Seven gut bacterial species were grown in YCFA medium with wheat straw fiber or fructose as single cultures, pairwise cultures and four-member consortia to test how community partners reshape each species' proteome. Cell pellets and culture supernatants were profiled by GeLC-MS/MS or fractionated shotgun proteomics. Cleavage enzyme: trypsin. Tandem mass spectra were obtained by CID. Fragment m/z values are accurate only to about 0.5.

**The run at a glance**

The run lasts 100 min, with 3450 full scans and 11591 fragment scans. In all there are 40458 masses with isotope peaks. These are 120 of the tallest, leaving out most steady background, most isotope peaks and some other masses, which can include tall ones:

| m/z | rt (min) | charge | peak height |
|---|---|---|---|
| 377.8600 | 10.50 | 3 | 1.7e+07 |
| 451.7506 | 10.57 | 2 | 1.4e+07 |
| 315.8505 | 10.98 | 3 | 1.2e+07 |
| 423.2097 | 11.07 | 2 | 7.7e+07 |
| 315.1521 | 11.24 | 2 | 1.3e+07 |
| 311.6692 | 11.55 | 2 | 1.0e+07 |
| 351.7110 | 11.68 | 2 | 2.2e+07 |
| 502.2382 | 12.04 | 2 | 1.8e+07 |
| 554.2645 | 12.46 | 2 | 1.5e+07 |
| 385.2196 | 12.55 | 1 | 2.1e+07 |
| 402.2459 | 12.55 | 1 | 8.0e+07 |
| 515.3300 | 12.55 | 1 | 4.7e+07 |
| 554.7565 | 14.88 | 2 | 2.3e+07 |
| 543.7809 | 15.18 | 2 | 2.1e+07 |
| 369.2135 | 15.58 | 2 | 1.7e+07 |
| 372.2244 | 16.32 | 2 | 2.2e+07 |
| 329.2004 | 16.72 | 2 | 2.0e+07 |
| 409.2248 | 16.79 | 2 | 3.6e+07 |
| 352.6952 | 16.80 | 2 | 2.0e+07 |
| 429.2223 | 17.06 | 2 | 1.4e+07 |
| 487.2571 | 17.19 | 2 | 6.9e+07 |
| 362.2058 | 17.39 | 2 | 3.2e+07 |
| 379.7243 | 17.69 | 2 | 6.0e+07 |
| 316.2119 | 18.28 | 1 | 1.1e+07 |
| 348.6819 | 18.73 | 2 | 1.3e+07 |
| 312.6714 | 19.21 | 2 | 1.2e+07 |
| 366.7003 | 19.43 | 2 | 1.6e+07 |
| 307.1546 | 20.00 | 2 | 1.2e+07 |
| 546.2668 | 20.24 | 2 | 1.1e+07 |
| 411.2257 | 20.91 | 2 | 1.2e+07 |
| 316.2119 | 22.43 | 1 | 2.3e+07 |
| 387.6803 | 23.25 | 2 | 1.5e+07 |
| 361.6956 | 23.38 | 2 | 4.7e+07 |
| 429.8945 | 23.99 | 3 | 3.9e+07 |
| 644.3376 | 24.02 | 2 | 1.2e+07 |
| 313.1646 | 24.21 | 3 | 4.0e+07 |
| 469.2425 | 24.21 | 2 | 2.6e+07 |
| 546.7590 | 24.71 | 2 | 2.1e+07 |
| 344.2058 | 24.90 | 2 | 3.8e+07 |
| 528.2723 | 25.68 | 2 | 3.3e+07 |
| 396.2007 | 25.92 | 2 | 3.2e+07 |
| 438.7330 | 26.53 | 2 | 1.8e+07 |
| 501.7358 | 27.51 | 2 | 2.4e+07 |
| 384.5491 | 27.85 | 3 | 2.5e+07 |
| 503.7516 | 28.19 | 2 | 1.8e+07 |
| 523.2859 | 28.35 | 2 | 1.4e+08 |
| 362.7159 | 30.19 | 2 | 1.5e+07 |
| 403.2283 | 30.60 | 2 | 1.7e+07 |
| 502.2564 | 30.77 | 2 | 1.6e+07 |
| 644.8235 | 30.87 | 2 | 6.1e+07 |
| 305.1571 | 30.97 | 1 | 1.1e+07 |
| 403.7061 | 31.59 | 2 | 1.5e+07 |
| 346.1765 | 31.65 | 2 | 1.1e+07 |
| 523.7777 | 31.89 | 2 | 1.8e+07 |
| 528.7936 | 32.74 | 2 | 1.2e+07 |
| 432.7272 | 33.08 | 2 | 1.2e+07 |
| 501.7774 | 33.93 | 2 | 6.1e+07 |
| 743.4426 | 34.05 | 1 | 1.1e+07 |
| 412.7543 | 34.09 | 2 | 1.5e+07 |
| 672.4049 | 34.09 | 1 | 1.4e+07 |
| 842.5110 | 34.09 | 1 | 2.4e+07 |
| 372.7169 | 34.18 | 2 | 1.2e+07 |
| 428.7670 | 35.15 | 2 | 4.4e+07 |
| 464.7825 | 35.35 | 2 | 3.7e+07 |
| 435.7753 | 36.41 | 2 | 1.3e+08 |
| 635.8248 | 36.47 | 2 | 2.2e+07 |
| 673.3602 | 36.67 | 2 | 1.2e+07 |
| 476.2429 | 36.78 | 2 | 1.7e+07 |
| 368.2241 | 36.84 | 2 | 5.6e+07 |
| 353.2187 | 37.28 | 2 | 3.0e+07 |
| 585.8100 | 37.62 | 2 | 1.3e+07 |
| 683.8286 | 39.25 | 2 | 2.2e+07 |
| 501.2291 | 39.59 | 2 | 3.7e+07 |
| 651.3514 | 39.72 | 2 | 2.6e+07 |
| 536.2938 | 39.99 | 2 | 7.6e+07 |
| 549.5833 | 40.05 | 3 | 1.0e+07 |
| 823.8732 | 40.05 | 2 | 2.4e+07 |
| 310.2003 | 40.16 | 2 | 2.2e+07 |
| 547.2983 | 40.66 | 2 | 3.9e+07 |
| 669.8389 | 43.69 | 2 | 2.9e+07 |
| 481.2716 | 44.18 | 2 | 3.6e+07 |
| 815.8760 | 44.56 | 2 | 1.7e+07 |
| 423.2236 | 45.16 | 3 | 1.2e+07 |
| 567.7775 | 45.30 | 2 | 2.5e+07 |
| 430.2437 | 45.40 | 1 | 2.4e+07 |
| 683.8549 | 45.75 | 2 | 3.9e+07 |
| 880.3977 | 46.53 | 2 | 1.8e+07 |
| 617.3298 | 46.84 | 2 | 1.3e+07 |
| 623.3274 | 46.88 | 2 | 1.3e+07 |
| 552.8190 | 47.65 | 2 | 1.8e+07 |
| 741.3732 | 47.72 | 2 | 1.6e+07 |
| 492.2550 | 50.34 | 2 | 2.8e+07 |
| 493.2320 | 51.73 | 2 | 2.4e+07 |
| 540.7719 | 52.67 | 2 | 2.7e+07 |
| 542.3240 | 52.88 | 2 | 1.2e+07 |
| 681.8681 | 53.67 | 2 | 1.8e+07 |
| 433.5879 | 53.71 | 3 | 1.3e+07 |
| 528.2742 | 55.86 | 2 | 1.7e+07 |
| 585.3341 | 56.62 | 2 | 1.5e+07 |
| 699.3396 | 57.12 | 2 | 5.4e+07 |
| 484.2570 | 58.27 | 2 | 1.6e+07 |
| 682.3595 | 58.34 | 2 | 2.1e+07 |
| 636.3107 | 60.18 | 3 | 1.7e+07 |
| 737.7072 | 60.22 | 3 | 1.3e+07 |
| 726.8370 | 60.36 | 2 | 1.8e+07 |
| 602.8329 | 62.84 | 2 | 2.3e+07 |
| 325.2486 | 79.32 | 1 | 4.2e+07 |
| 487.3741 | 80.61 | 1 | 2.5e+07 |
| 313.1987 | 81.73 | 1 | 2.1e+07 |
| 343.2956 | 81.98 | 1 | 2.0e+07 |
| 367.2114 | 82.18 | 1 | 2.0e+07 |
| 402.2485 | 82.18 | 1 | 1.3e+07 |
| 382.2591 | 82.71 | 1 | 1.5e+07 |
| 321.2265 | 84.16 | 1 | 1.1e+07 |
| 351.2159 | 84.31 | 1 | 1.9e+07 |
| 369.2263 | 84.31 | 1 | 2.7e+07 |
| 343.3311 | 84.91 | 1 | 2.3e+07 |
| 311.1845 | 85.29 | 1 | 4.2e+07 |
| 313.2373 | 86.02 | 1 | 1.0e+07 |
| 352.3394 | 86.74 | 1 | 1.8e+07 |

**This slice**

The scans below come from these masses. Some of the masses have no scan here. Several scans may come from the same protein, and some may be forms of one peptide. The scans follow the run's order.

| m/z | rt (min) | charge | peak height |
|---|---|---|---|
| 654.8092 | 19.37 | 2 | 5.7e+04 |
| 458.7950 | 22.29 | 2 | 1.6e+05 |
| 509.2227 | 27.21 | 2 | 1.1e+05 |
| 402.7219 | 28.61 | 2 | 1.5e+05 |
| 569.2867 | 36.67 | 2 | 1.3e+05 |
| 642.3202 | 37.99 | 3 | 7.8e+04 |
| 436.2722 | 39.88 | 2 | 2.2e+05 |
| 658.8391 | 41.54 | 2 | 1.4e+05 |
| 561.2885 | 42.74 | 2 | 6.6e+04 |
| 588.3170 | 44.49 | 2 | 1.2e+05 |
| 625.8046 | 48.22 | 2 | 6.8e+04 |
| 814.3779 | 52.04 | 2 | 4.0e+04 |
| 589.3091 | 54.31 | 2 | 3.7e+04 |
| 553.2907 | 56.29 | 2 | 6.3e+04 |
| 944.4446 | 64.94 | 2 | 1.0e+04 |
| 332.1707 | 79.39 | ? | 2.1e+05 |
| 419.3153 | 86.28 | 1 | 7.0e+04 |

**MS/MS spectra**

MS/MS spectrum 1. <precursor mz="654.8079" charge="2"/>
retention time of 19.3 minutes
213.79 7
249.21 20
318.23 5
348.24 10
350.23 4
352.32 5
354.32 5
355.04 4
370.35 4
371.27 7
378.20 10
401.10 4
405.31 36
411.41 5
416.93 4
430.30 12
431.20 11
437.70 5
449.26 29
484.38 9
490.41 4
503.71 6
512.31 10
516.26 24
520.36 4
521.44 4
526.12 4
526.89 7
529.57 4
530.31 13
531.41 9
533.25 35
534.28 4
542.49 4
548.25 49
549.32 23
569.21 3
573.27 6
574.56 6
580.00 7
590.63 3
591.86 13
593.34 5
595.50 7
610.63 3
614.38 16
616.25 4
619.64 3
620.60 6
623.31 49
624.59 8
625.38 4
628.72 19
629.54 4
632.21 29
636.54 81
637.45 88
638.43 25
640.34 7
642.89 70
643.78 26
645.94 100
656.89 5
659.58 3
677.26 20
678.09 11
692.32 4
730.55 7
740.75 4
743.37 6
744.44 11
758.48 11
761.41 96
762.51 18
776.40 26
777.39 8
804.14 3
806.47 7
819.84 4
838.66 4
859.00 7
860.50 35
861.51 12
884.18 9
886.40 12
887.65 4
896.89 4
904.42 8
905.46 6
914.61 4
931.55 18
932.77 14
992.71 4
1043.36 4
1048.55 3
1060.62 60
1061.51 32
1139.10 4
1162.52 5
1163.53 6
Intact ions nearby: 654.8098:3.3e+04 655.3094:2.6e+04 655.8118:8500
Peak assignments:
b2 249.21
y3 318.23
a3 350.23
b3 378.20
y4 405.31
b4 449.26
y5-NH3 516.26
a5 520.36
b5-H2O 530.31
y5 533.25
y5 13C 534.28
b5 548.25
b5 13C 549.32
y6-H2O 614.38
prec-H2O++ 645.94
b6 677.26
b6 13C 678.09
y7-H2O 743.37
y7-NH3 744.44
b7-H2O 758.48
y7 761.41
y7 13C 762.51
b7 776.40
b7 13C 777.39
y8 860.50
y8 13C 861.51
b8-H2O 886.40
b8 904.42
b8 13C 905.46
y9 931.55
b10 1048.55
y10 1060.62
y10 13C 1061.51
b11 1162.52
Possible sequences:
- TM(ox)EAVEVQSGNK: 0.99
Source protein: Aspartate--tRNA ligase (aspS, A0A1M6BWM7, Butyrivibrio fibrisolvens)

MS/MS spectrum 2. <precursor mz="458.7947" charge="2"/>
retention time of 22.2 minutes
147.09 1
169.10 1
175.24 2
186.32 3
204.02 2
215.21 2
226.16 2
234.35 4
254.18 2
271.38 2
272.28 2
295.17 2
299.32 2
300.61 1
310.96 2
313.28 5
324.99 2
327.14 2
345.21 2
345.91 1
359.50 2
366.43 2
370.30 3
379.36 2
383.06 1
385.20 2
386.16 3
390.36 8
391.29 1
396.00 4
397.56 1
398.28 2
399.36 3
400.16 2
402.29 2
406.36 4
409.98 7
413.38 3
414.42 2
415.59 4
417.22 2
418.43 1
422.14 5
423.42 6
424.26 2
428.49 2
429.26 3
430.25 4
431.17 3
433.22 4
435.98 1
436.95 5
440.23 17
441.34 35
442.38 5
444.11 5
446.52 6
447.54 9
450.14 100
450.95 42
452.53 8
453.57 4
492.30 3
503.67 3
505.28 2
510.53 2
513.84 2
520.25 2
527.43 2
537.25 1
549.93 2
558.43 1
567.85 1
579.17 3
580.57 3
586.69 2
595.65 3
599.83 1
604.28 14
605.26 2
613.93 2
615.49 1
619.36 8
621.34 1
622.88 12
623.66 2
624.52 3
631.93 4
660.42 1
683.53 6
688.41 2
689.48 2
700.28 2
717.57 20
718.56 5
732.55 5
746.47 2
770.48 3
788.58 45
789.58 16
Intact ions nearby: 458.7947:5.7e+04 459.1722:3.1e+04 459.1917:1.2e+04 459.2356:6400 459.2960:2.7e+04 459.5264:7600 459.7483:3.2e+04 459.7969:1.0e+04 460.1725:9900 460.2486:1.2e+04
Peak assignments:
y2 234.35
b3 313.28
y4 390.36
y4 13C 391.29
prec-H2O++ 450.14
y6 604.28
y6 13C 605.26
b7 683.53
y7 717.57
y7 13C 718.56
y8 788.58
y8 13C 789.58
Possible sequences:
- KAITLGVSK: 0.80
Source protein: Fructose-bisphosphate aldolase, class II (SAMN02745229_02532, A0A1M5ZPN4, Butyrivibrio fibrisolvens), if the peptide is right

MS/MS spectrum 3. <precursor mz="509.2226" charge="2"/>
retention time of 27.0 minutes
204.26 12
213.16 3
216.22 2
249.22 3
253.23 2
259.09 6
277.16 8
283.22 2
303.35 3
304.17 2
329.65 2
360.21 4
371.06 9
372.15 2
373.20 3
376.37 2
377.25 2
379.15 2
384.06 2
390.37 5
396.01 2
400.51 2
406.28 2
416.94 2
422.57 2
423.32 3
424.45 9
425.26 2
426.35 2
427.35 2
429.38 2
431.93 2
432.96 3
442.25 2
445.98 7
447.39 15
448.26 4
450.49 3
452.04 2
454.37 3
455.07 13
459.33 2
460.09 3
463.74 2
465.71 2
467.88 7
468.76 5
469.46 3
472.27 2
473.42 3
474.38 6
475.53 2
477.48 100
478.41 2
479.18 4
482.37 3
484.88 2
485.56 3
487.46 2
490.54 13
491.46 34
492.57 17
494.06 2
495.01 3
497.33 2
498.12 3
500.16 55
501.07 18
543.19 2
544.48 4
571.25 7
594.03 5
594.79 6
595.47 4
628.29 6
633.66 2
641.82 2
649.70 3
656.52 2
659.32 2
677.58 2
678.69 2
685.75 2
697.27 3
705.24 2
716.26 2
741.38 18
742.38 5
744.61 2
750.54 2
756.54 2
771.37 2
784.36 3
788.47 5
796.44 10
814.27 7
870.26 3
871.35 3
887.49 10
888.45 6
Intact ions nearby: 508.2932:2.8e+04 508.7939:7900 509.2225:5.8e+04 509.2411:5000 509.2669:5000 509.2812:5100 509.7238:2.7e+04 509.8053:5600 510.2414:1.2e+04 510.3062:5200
Peak assignments:
y2 204.26
a2 249.22
b2-H2O 259.09
b2 277.16
y3 303.35
y7++ 371.06
y4 390.37
b3 424.45
b3 13C 425.26
y5-H2O 429.38
y5 447.39
y5 13C 448.26
prec-H2O++ 500.16
b4 571.25
b5 628.29
b6-H2O 697.27
y7 741.38
y7 13C 742.38
b7-H2O 796.44
b7 814.27
Possible sequences:
- M(ox)EM(ox)FGSVGK: 0.99
Source protein: Fructose-bisphosphate aldolase, class II (SAMN02745229_02532, A0A1M5ZPN4, Butyrivibrio fibrisolvens)

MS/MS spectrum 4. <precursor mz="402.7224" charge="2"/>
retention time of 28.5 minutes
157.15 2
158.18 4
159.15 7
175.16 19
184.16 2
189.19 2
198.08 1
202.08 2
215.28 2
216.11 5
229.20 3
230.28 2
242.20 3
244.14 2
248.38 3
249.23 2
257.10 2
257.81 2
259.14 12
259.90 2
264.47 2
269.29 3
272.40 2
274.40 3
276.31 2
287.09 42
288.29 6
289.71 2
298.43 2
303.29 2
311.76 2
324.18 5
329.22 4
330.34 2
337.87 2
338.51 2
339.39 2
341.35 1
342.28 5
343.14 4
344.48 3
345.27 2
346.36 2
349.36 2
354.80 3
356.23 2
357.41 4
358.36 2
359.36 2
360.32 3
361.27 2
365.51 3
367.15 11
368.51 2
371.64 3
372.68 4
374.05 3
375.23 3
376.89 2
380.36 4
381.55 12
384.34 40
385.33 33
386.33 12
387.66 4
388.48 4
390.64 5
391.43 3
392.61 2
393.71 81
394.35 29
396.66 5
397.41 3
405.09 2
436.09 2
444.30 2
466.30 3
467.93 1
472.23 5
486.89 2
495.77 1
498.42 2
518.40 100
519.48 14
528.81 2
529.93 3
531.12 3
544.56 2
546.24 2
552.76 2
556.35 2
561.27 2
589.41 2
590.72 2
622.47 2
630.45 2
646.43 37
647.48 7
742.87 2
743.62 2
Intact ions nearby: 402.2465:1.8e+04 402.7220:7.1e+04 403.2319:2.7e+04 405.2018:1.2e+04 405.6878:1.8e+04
Peak assignments:
y1-NH3 158.18
b2 159.15
y1 175.16
b3 216.11
b4 287.09
y7++ or b5-NH3 367.15
b5 384.34
prec-H2O++ 393.71
y4 518.40
y4 13C 519.48
y5 589.41
b7 630.45
y6 646.43
y6 13C 647.48
Possible sequences:
- ASGAPFVR: 0.99
Source protein: Aspartate--tRNA ligase (aspS, A0A1M6BWM7, Butyrivibrio fibrisolvens)

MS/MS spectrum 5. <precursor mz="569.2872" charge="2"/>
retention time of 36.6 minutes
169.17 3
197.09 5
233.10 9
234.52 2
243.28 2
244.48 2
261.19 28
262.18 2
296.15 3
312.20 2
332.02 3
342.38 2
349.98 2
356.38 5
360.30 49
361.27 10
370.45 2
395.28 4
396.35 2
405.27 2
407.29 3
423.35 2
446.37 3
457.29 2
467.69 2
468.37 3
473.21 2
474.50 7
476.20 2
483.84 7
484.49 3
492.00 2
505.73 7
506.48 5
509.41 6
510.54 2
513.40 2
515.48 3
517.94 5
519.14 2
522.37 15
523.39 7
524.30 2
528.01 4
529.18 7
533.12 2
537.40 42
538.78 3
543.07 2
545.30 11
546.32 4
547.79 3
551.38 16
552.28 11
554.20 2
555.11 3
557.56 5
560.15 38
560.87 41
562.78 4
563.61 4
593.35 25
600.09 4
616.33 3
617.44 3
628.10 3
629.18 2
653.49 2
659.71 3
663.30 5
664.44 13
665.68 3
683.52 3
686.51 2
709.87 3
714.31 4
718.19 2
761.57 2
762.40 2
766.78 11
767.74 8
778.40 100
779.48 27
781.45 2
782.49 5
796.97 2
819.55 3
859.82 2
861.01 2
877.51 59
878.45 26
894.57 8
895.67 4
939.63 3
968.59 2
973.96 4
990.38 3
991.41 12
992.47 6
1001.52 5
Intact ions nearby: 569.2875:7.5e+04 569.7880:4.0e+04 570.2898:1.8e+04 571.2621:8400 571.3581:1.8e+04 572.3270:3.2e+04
Peak assignments:
a2 233.10
b2 261.19
b3 360.30
b3 13C 361.27
y3 407.29
a4 446.37
b4-NH3 457.29
y4 522.37
y4 13C 523.39
b5 545.30
b5 13C 546.32
prec-H2O++ 560.15
y5 593.35
b6 616.33
y6 664.44
y7 778.40
y7 13C 779.48
y8 877.51
b8 878.45
b9 991.41
b9 13C 992.47
Possible sequences:
- M(ox)LVNAADM(ox)LK: 0.99
Source protein: Fructose-bisphosphate aldolase, class II (SAMN02745229_02532, A0A1M5ZPN4, Butyrivibrio fibrisolvens)

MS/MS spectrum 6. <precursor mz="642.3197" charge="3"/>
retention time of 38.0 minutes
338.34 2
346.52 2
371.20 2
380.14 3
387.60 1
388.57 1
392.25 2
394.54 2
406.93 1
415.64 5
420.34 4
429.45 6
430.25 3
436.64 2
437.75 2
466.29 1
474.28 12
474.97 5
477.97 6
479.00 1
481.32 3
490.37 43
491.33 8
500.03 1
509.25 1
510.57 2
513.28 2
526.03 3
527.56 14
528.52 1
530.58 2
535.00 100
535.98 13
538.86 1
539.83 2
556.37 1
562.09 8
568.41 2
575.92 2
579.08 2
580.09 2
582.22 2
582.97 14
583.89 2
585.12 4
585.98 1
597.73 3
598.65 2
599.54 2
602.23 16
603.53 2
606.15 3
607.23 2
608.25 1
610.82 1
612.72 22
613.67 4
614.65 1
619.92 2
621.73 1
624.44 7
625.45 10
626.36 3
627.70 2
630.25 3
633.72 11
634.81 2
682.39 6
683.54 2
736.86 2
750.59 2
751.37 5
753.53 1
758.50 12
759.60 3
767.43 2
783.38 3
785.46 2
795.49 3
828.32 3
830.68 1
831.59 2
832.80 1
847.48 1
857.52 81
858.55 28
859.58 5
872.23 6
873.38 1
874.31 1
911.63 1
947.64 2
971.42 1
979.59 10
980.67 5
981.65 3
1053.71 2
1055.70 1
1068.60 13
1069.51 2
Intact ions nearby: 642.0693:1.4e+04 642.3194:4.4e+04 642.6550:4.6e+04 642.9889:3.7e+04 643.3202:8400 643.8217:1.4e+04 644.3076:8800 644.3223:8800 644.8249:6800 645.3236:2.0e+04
Peak assignments: none made
Possible sequences: no reliable match

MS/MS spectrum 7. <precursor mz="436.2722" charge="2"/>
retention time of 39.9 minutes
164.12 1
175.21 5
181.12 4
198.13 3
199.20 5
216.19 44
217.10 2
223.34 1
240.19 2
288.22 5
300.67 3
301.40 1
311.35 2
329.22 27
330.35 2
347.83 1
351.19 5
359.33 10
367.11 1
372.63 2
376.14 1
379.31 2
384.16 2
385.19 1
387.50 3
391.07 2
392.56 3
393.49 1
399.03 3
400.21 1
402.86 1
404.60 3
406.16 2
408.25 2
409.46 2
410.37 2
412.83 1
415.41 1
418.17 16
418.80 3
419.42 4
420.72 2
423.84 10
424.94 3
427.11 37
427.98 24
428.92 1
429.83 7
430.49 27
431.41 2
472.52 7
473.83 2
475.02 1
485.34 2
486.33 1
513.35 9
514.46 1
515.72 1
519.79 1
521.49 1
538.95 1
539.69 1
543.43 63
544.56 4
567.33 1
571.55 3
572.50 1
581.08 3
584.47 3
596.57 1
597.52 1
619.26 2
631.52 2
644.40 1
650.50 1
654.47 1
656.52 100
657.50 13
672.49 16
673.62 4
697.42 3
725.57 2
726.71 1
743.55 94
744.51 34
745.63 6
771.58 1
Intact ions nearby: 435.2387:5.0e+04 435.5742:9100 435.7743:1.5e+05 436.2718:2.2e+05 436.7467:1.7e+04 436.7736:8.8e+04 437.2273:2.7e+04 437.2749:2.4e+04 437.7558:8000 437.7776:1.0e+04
Peak assignments:
y1 175.21
b2-H2O 198.13
b2-NH3 199.20
b2 216.19
y2 288.22
b3 329.22
y3 359.33
prec-H2O++ 427.11
y4 430.49
y4 13C 431.41
a5 485.34
b5 513.35
b5 13C 514.46
y5 543.43
y5 13C 544.56
b6 584.47
y6 656.52
y6 13C 657.50
b7 697.42
Possible sequences:
- SQIIAALR: 0.99
Source protein: Aspartate--tRNA ligase (aspS, A0A1M6BWM7, Butyrivibrio fibrisolvens)

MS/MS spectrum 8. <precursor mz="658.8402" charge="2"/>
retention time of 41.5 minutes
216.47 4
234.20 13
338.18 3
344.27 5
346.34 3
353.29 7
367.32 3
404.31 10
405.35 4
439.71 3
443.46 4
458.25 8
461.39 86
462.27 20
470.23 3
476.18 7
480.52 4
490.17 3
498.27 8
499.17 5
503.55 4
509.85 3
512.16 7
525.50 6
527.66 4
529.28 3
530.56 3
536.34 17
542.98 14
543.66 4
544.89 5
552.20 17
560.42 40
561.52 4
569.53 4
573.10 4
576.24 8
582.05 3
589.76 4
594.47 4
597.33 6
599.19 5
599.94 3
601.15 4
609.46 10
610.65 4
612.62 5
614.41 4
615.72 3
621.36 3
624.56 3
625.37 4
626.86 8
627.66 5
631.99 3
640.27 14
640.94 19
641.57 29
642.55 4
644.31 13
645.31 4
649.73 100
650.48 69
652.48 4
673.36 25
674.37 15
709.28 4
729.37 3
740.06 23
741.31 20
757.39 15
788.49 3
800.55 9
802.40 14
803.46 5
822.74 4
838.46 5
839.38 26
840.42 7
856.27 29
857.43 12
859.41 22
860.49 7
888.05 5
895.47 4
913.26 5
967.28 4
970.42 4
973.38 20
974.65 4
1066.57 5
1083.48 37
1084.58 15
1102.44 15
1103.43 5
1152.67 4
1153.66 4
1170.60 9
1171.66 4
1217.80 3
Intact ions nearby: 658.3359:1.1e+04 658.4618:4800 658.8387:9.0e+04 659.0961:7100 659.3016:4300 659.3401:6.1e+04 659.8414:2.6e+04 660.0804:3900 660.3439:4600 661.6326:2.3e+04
Peak assignments:
y2 234.20
y4 404.31
y4 13C 405.35
b4 458.25
y5 461.39
y5 13C 462.27
b5-NH3 498.27
y11++ 552.20
y6 560.42
y6 13C 561.52
y12++ 609.46
b6 644.31
b6 13C 645.31
prec-H2O++ 649.73
y7 673.36
b7 757.39
y8 802.40
y8 13C 803.46
b8-H2O 838.46
b8-NH3 839.38
b8-NH3 13C 840.42
b8 856.27
b8 13C 857.43
y9 859.41
y9 13C 860.49
b9-H2O 895.47
b9 913.26
b10 970.42
y10 973.38
b11 1083.48
b11 13C 1084.58
y11 1102.44
y11 13C 1103.43
b12 1170.60
b12 13C 1171.66
Possible sequences:
- VDENGELVGGISK: 0.99
Source protein: Aspartate--tRNA ligase (aspS, A0A1M6BWM7, Butyrivibrio fibrisolvens)

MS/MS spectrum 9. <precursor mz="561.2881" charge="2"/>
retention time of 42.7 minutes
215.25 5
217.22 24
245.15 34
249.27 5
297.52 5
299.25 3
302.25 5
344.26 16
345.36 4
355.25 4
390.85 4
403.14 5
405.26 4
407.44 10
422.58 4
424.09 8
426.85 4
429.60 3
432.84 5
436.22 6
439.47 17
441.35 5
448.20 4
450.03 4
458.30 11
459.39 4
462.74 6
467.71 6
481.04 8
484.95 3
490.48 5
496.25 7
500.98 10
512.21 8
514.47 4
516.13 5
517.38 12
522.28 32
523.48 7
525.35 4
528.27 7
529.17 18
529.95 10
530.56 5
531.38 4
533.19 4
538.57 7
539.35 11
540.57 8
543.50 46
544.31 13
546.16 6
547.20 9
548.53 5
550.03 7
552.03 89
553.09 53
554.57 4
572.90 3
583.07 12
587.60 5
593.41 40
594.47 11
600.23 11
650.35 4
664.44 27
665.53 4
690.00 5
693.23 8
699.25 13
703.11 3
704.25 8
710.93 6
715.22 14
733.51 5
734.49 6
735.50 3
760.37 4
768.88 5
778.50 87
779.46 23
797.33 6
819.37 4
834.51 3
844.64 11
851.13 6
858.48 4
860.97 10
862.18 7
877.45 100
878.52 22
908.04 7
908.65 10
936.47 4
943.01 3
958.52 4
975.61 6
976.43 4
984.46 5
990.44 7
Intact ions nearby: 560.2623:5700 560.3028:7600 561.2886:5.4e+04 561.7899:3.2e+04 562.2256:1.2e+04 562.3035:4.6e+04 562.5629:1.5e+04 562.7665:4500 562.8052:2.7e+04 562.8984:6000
Relative to scan 5, the neutral mass is about 16.00 Da lighter. Recurring here: that scan's y3, y4, y5, y6, y7 and y8. Shifted by that mass: that scan's b2 to 245.15, b3 to 344.26, b5 to 529.17, b6 to 600.23, b9 to 975.61.
Peak assignments:
a2 217.22
b2 245.15
b3 344.26
y3 407.44
y8++ 439.47
b4-NH3 441.35
b4 458.30
b4 13C 459.39
b5-NH3 512.21
y4 522.28
y4 13C 523.48
b5 529.17
prec-H2O++ 552.03
y5 593.41
y5 13C 594.47
b6 600.23
y6 664.44
y6 13C 665.53
b7 715.22
y7-H2O 760.37
y7 778.50
y7 13C 779.46
y8 877.45
y8 13C 878.52
b9-NH3 958.52
b9 975.61
b9 13C 976.43
Possible sequences:
- MLVNAADM(ox)LK: 0.99
Source protein: Fructose-bisphosphate aldolase, class II (SAMN02745229_02532, A0A1M5ZPN4, Butyrivibrio fibrisolvens)

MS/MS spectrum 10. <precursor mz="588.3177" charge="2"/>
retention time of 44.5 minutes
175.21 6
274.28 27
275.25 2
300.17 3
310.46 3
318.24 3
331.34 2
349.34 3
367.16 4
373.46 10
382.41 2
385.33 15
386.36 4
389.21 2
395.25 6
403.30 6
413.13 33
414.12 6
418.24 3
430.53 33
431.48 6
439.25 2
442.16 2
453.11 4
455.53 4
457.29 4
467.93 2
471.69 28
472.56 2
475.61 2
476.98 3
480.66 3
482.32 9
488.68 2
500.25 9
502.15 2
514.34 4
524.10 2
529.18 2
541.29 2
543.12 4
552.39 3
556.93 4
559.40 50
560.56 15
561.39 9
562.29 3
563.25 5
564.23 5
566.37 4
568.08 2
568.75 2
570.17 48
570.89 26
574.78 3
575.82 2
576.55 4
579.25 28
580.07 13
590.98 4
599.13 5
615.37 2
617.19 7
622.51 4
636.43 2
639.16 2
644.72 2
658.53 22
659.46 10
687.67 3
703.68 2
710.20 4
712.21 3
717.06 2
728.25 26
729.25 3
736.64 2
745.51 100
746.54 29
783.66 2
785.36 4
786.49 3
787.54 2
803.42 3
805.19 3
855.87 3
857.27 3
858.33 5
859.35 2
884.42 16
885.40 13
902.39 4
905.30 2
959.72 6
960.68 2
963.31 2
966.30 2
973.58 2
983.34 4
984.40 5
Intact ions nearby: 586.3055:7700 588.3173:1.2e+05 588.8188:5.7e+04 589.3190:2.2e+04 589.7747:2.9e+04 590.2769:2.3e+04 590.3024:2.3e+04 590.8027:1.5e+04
Peak assignments:
y1 175.21
y2 274.28
b3-H2O 300.17
b3 318.24
y3 or y7++ 373.46
a4 403.30
y4 430.53
y5 559.40
y5 13C 560.56
prec-H2O++ 579.25
y6 658.53
y6 13C 659.46
y7 745.51
b8 803.42
y9 959.72
y9 13C 960.68
Possible sequences:
- ESTISVEGVVR: 0.99
Source protein: Aspartate--tRNA ligase (aspS, A0A1M6BWM7, Butyrivibrio fibrisolvens)

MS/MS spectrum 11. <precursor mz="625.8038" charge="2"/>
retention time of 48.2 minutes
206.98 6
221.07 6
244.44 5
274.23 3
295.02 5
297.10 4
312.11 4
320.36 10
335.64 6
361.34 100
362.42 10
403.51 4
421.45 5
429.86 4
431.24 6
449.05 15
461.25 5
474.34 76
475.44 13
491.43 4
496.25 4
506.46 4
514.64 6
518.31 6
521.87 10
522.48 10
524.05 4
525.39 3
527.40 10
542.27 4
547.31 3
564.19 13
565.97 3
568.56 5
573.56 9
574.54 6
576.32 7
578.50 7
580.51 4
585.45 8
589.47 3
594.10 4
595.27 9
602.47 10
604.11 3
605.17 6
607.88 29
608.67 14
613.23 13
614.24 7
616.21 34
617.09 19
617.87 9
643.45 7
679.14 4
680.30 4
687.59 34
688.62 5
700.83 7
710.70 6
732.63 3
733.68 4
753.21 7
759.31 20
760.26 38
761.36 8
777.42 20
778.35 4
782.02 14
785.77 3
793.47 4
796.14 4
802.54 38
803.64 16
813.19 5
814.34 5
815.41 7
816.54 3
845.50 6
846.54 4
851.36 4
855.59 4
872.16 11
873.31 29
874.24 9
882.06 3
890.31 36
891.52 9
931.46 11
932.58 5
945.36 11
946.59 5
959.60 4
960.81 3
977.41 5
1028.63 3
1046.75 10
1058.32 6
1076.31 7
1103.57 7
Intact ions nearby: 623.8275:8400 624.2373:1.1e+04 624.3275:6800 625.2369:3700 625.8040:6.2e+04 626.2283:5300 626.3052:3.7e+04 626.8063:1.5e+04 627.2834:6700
Peak assignments:
y2 274.23
b3 320.36
y3 361.34
y3 13C 362.42
b4-H2O 431.24
b4 449.05
y4 474.34
y4 13C 475.44
b5 564.19
y5 573.56
y6 687.59
y6 13C 688.62
b7-H2O 759.31
b7 777.42
b7 13C 778.35
y7 802.54
y7 13C 803.64
b8-NH3 873.31
b8-NH3 13C 874.24
b8 890.31
y8 931.46
y8 13C 932.58
b9 977.41
y9-H2O 1028.63
y9 1046.75
y10 1103.57
Possible sequences:
- FGDEDNVISVR: 0.99
Source protein: Glycosyl hydrolases family 2 (SAMN02745229_00286, A0A1M5QDY6, Butyrivibrio fibrisolvens)

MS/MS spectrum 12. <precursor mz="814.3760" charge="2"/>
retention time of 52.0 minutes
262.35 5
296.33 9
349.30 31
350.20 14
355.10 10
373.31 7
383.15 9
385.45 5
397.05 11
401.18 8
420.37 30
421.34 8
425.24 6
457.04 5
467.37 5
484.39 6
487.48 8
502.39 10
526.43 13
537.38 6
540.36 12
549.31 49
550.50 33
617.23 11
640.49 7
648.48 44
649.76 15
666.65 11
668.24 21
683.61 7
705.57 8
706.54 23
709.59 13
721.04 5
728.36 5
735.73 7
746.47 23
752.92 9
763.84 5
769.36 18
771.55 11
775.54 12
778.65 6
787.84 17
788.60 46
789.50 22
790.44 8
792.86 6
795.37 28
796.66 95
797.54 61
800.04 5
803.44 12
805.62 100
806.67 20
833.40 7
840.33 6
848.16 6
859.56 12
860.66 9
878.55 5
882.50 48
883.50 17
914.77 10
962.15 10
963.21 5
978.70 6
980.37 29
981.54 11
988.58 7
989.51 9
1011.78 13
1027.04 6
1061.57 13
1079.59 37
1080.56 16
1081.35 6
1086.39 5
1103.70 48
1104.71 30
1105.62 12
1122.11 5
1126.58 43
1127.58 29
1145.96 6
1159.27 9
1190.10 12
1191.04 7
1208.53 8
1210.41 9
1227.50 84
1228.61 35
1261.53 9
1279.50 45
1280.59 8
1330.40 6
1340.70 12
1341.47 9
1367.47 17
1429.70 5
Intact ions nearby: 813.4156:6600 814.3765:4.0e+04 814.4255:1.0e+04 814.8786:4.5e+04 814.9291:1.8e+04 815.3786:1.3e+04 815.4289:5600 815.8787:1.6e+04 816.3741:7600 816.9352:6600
Peak assignments:
y2 262.35
y3 349.30
a4 373.31
b4-H2O 383.15
b4 401.18
y4 420.37
y4 13C 421.34
b5-H2O 484.39
b5 502.39
y5 549.31
b6 617.23
y6 648.48
y13++ 706.54
b7-H2O 728.36
b7 746.47
y14++ 763.84
y7 795.37
prec-H2O++ 805.62
b8 833.40
y8 882.50
y8 13C 883.50
b9 980.37
b9 13C 981.54
y9 1011.78
b10-H2O 1061.57
b10 1079.59
b10 13C 1080.56
y10 1126.58
y10 13C 1127.58
b11 1208.53
y11 1227.50
y11 13C 1228.61
b12-H2O 1261.53
b12 1279.50
b12 13C 1280.59
y12 1340.70
Possible sequences:
- TDAITDESFVEASSR: 0.99
Source protein: Glycosyl hydrolases family 2 (SAMN02745229_00286, A0A1M5QDY6, Butyrivibrio fibrisolvens)

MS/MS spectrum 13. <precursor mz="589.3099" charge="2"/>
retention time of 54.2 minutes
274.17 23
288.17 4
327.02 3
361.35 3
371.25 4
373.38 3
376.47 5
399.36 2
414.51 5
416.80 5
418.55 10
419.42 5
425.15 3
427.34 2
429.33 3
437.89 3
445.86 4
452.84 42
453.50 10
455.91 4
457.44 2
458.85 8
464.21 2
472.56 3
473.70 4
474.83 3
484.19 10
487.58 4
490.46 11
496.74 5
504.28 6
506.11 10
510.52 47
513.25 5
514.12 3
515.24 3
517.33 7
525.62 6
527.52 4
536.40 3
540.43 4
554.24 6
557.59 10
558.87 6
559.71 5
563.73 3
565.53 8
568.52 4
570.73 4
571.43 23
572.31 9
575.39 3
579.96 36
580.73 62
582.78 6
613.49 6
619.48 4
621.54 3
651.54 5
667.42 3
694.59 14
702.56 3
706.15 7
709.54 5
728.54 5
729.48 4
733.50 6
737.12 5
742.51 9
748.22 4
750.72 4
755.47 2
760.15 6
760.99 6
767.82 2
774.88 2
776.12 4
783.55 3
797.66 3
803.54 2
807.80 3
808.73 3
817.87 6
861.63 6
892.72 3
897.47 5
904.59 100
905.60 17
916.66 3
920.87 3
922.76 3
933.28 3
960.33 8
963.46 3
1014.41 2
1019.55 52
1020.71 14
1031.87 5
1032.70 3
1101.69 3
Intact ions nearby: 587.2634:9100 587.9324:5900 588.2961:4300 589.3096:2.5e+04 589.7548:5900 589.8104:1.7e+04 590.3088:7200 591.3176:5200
Peak assignments:
b3 274.17
b4 371.25
y4 418.55
y8++ 452.84
b5 484.19
y9++ 510.52
y5 565.53
prec-H2O++ 580.73
b6 613.49
y6 694.59
b7-H2O 742.51
y8 904.59
y8 13C 905.60
y9 1019.55
y9 13C 1020.71
Possible sequences:
- SADPLEFTVAK: 0.99
Source protein: DNA topoisomerase (SAMN02745229_00016, A0A1M5PK89, Butyrivibrio fibrisolvens)

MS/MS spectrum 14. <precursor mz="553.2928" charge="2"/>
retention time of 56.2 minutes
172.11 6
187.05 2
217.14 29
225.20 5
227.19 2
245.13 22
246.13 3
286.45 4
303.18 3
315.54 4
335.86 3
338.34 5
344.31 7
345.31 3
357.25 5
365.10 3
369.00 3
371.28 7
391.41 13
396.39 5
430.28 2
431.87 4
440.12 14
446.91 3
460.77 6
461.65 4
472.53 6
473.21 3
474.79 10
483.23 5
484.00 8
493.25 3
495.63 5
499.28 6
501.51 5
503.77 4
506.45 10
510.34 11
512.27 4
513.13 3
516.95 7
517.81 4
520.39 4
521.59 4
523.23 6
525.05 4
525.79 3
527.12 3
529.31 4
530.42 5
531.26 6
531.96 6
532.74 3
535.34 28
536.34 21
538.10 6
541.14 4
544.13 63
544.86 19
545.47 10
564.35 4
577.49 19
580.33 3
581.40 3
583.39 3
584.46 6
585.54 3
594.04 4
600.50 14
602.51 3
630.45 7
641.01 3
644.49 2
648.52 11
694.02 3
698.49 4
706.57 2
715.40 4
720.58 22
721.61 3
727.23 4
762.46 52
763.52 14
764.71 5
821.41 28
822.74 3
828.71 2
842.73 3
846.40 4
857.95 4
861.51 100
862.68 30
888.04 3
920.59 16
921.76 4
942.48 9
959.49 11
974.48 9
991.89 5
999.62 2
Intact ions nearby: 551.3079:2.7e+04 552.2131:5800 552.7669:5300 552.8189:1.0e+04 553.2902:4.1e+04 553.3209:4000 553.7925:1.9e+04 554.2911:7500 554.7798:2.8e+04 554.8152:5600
Relative to scan 9, this peptide measures about 15.99 Da lighter. Recurring here: that scan's b2, b3, b5, b6 and b7. Moved by the same mass: that scan's b9 to 959.49, y3 to 391.41, y4 to 506.45, y5 to 577.49, y6 to 648.52.
Peak assignments:
a2 217.14
b2-H2O 227.19
b2 245.13
b3 344.31
y3 391.41
y4 506.45
b5 529.31
prec-H2O++ 544.13
y5 577.49
b6-NH3 583.39
b6 600.50
y6-H2O 630.45
y6 648.52
b7-NH3 698.49
b7 715.40
y7 762.46
y7 13C 763.52
b8 846.40
y8 861.51
y8 13C 862.68
b9-NH3 942.48
b9 959.49
y9 974.48
Possible sequences:
- MLVNAADMLK: 0.99
Source protein: Fructose-bisphosphate aldolase, class II (SAMN02745229_02532, A0A1M5ZPN4, Butyrivibrio fibrisolvens)

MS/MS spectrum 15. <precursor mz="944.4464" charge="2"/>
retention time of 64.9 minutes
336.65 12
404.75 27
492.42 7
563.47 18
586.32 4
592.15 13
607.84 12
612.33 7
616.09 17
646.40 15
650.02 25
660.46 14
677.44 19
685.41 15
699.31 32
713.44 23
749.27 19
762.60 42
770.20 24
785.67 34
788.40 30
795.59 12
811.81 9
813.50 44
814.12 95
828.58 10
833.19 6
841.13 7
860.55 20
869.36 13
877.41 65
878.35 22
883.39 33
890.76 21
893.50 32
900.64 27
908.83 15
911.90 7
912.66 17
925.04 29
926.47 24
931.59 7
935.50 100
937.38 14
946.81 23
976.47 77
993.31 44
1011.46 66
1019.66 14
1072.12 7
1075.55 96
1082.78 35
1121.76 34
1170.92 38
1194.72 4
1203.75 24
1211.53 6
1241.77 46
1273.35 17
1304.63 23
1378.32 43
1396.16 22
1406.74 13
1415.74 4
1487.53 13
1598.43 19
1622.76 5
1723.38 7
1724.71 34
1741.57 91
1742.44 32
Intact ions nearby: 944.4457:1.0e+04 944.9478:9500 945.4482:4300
Peak assignments:
y4 492.42
y5 563.47
y6 677.44
b6 685.41
y7-H2O 788.40
y15++ or b7 813.50
y8 877.41
y8 13C 878.35
prec-H2O++ 935.50
y9 976.47
b9 1011.46
y10 1075.55
b11-NH3 1194.72
y11 1203.75
b11 1211.53
y12 1304.63
b16-NH3 1724.71
Possible sequences:
- DFYGTTQVVAENADMVK: 0.99
Source protein: Aspartate--tRNA ligase (aspS, A0A1M6BWM7, Butyrivibrio fibrisolvens)

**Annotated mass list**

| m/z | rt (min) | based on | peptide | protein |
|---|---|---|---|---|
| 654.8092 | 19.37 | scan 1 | TM(ox)EAVEVQSGNK | aspS |
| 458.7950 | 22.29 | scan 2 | KAITLGVSK (uncertain) | Fructose-bisphosphate aldolase, class II (A0A1M5ZPN4), if the peptide is right |
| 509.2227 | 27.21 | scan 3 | M(ox)EM(ox)FGSVGK | Fructose-bisphosphate aldolase, class II (A0A1M5ZPN4) |
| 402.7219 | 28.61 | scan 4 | ASGAPFVR | aspS |
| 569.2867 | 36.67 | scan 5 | M(ox)LVNAADM(ox)LK | Fructose-bisphosphate aldolase, class II (A0A1M5ZPN4) |
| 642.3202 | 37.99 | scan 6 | unlabelled | - |
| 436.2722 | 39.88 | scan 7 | SQIIAALR | aspS |
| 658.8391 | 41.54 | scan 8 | VDENGELVGGISK | aspS |
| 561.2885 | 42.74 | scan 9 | MLVNAADM(ox)LK | Fructose-bisphosphate aldolase, class II (A0A1M5ZPN4) |
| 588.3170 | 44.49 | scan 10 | ESTISVEGVVR | aspS |
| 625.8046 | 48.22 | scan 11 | FGDEDNVISVR | Glycosyl hydrolases family 2 (A0A1M5QDY6) |
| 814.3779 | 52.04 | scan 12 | TDAITDESFVEASSR | Glycosyl hydrolases family 2 (A0A1M5QDY6) |
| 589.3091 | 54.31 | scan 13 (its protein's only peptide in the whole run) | SADPLEFTVAK | DNA topoisomerase (A0A1M5PK89) (rests on one peptide) |
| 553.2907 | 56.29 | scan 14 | MLVNAADMLK | Fructose-bisphosphate aldolase, class II (A0A1M5ZPN4) |
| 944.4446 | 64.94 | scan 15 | DFYGTTQVVAENADMVK | aspS |
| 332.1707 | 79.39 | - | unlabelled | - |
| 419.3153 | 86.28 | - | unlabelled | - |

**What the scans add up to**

- Scans 1, 4, 7, 8, 10 and 15: 6 peptides of Aspartate--tRNA ligase (aspS, A0A1M6BWM7, Butyrivibrio fibrisolvens). These scans cover residues 43-59, 67-77, 145-152, 269-276, 337-348 and 354-366 of its 591 residues.
- Scans 3, 5, 9 and 14: 2 peptides of Fructose-bisphosphate aldolase, class II (SAMN02745229_02532, A0A1M5ZPN4, Butyrivibrio fibrisolvens). These scans cover residues 1-10 and 278-286 of its 289 residues. Scan 2 may belong here too.
- Scans 11 and 12: 2 peptides of Glycosyl hydrolases family 2 (SAMN02745229_00286, A0A1M5QDY6, Butyrivibrio fibrisolvens). These scans cover residues 120-130 and 747-761 of its 851 residues.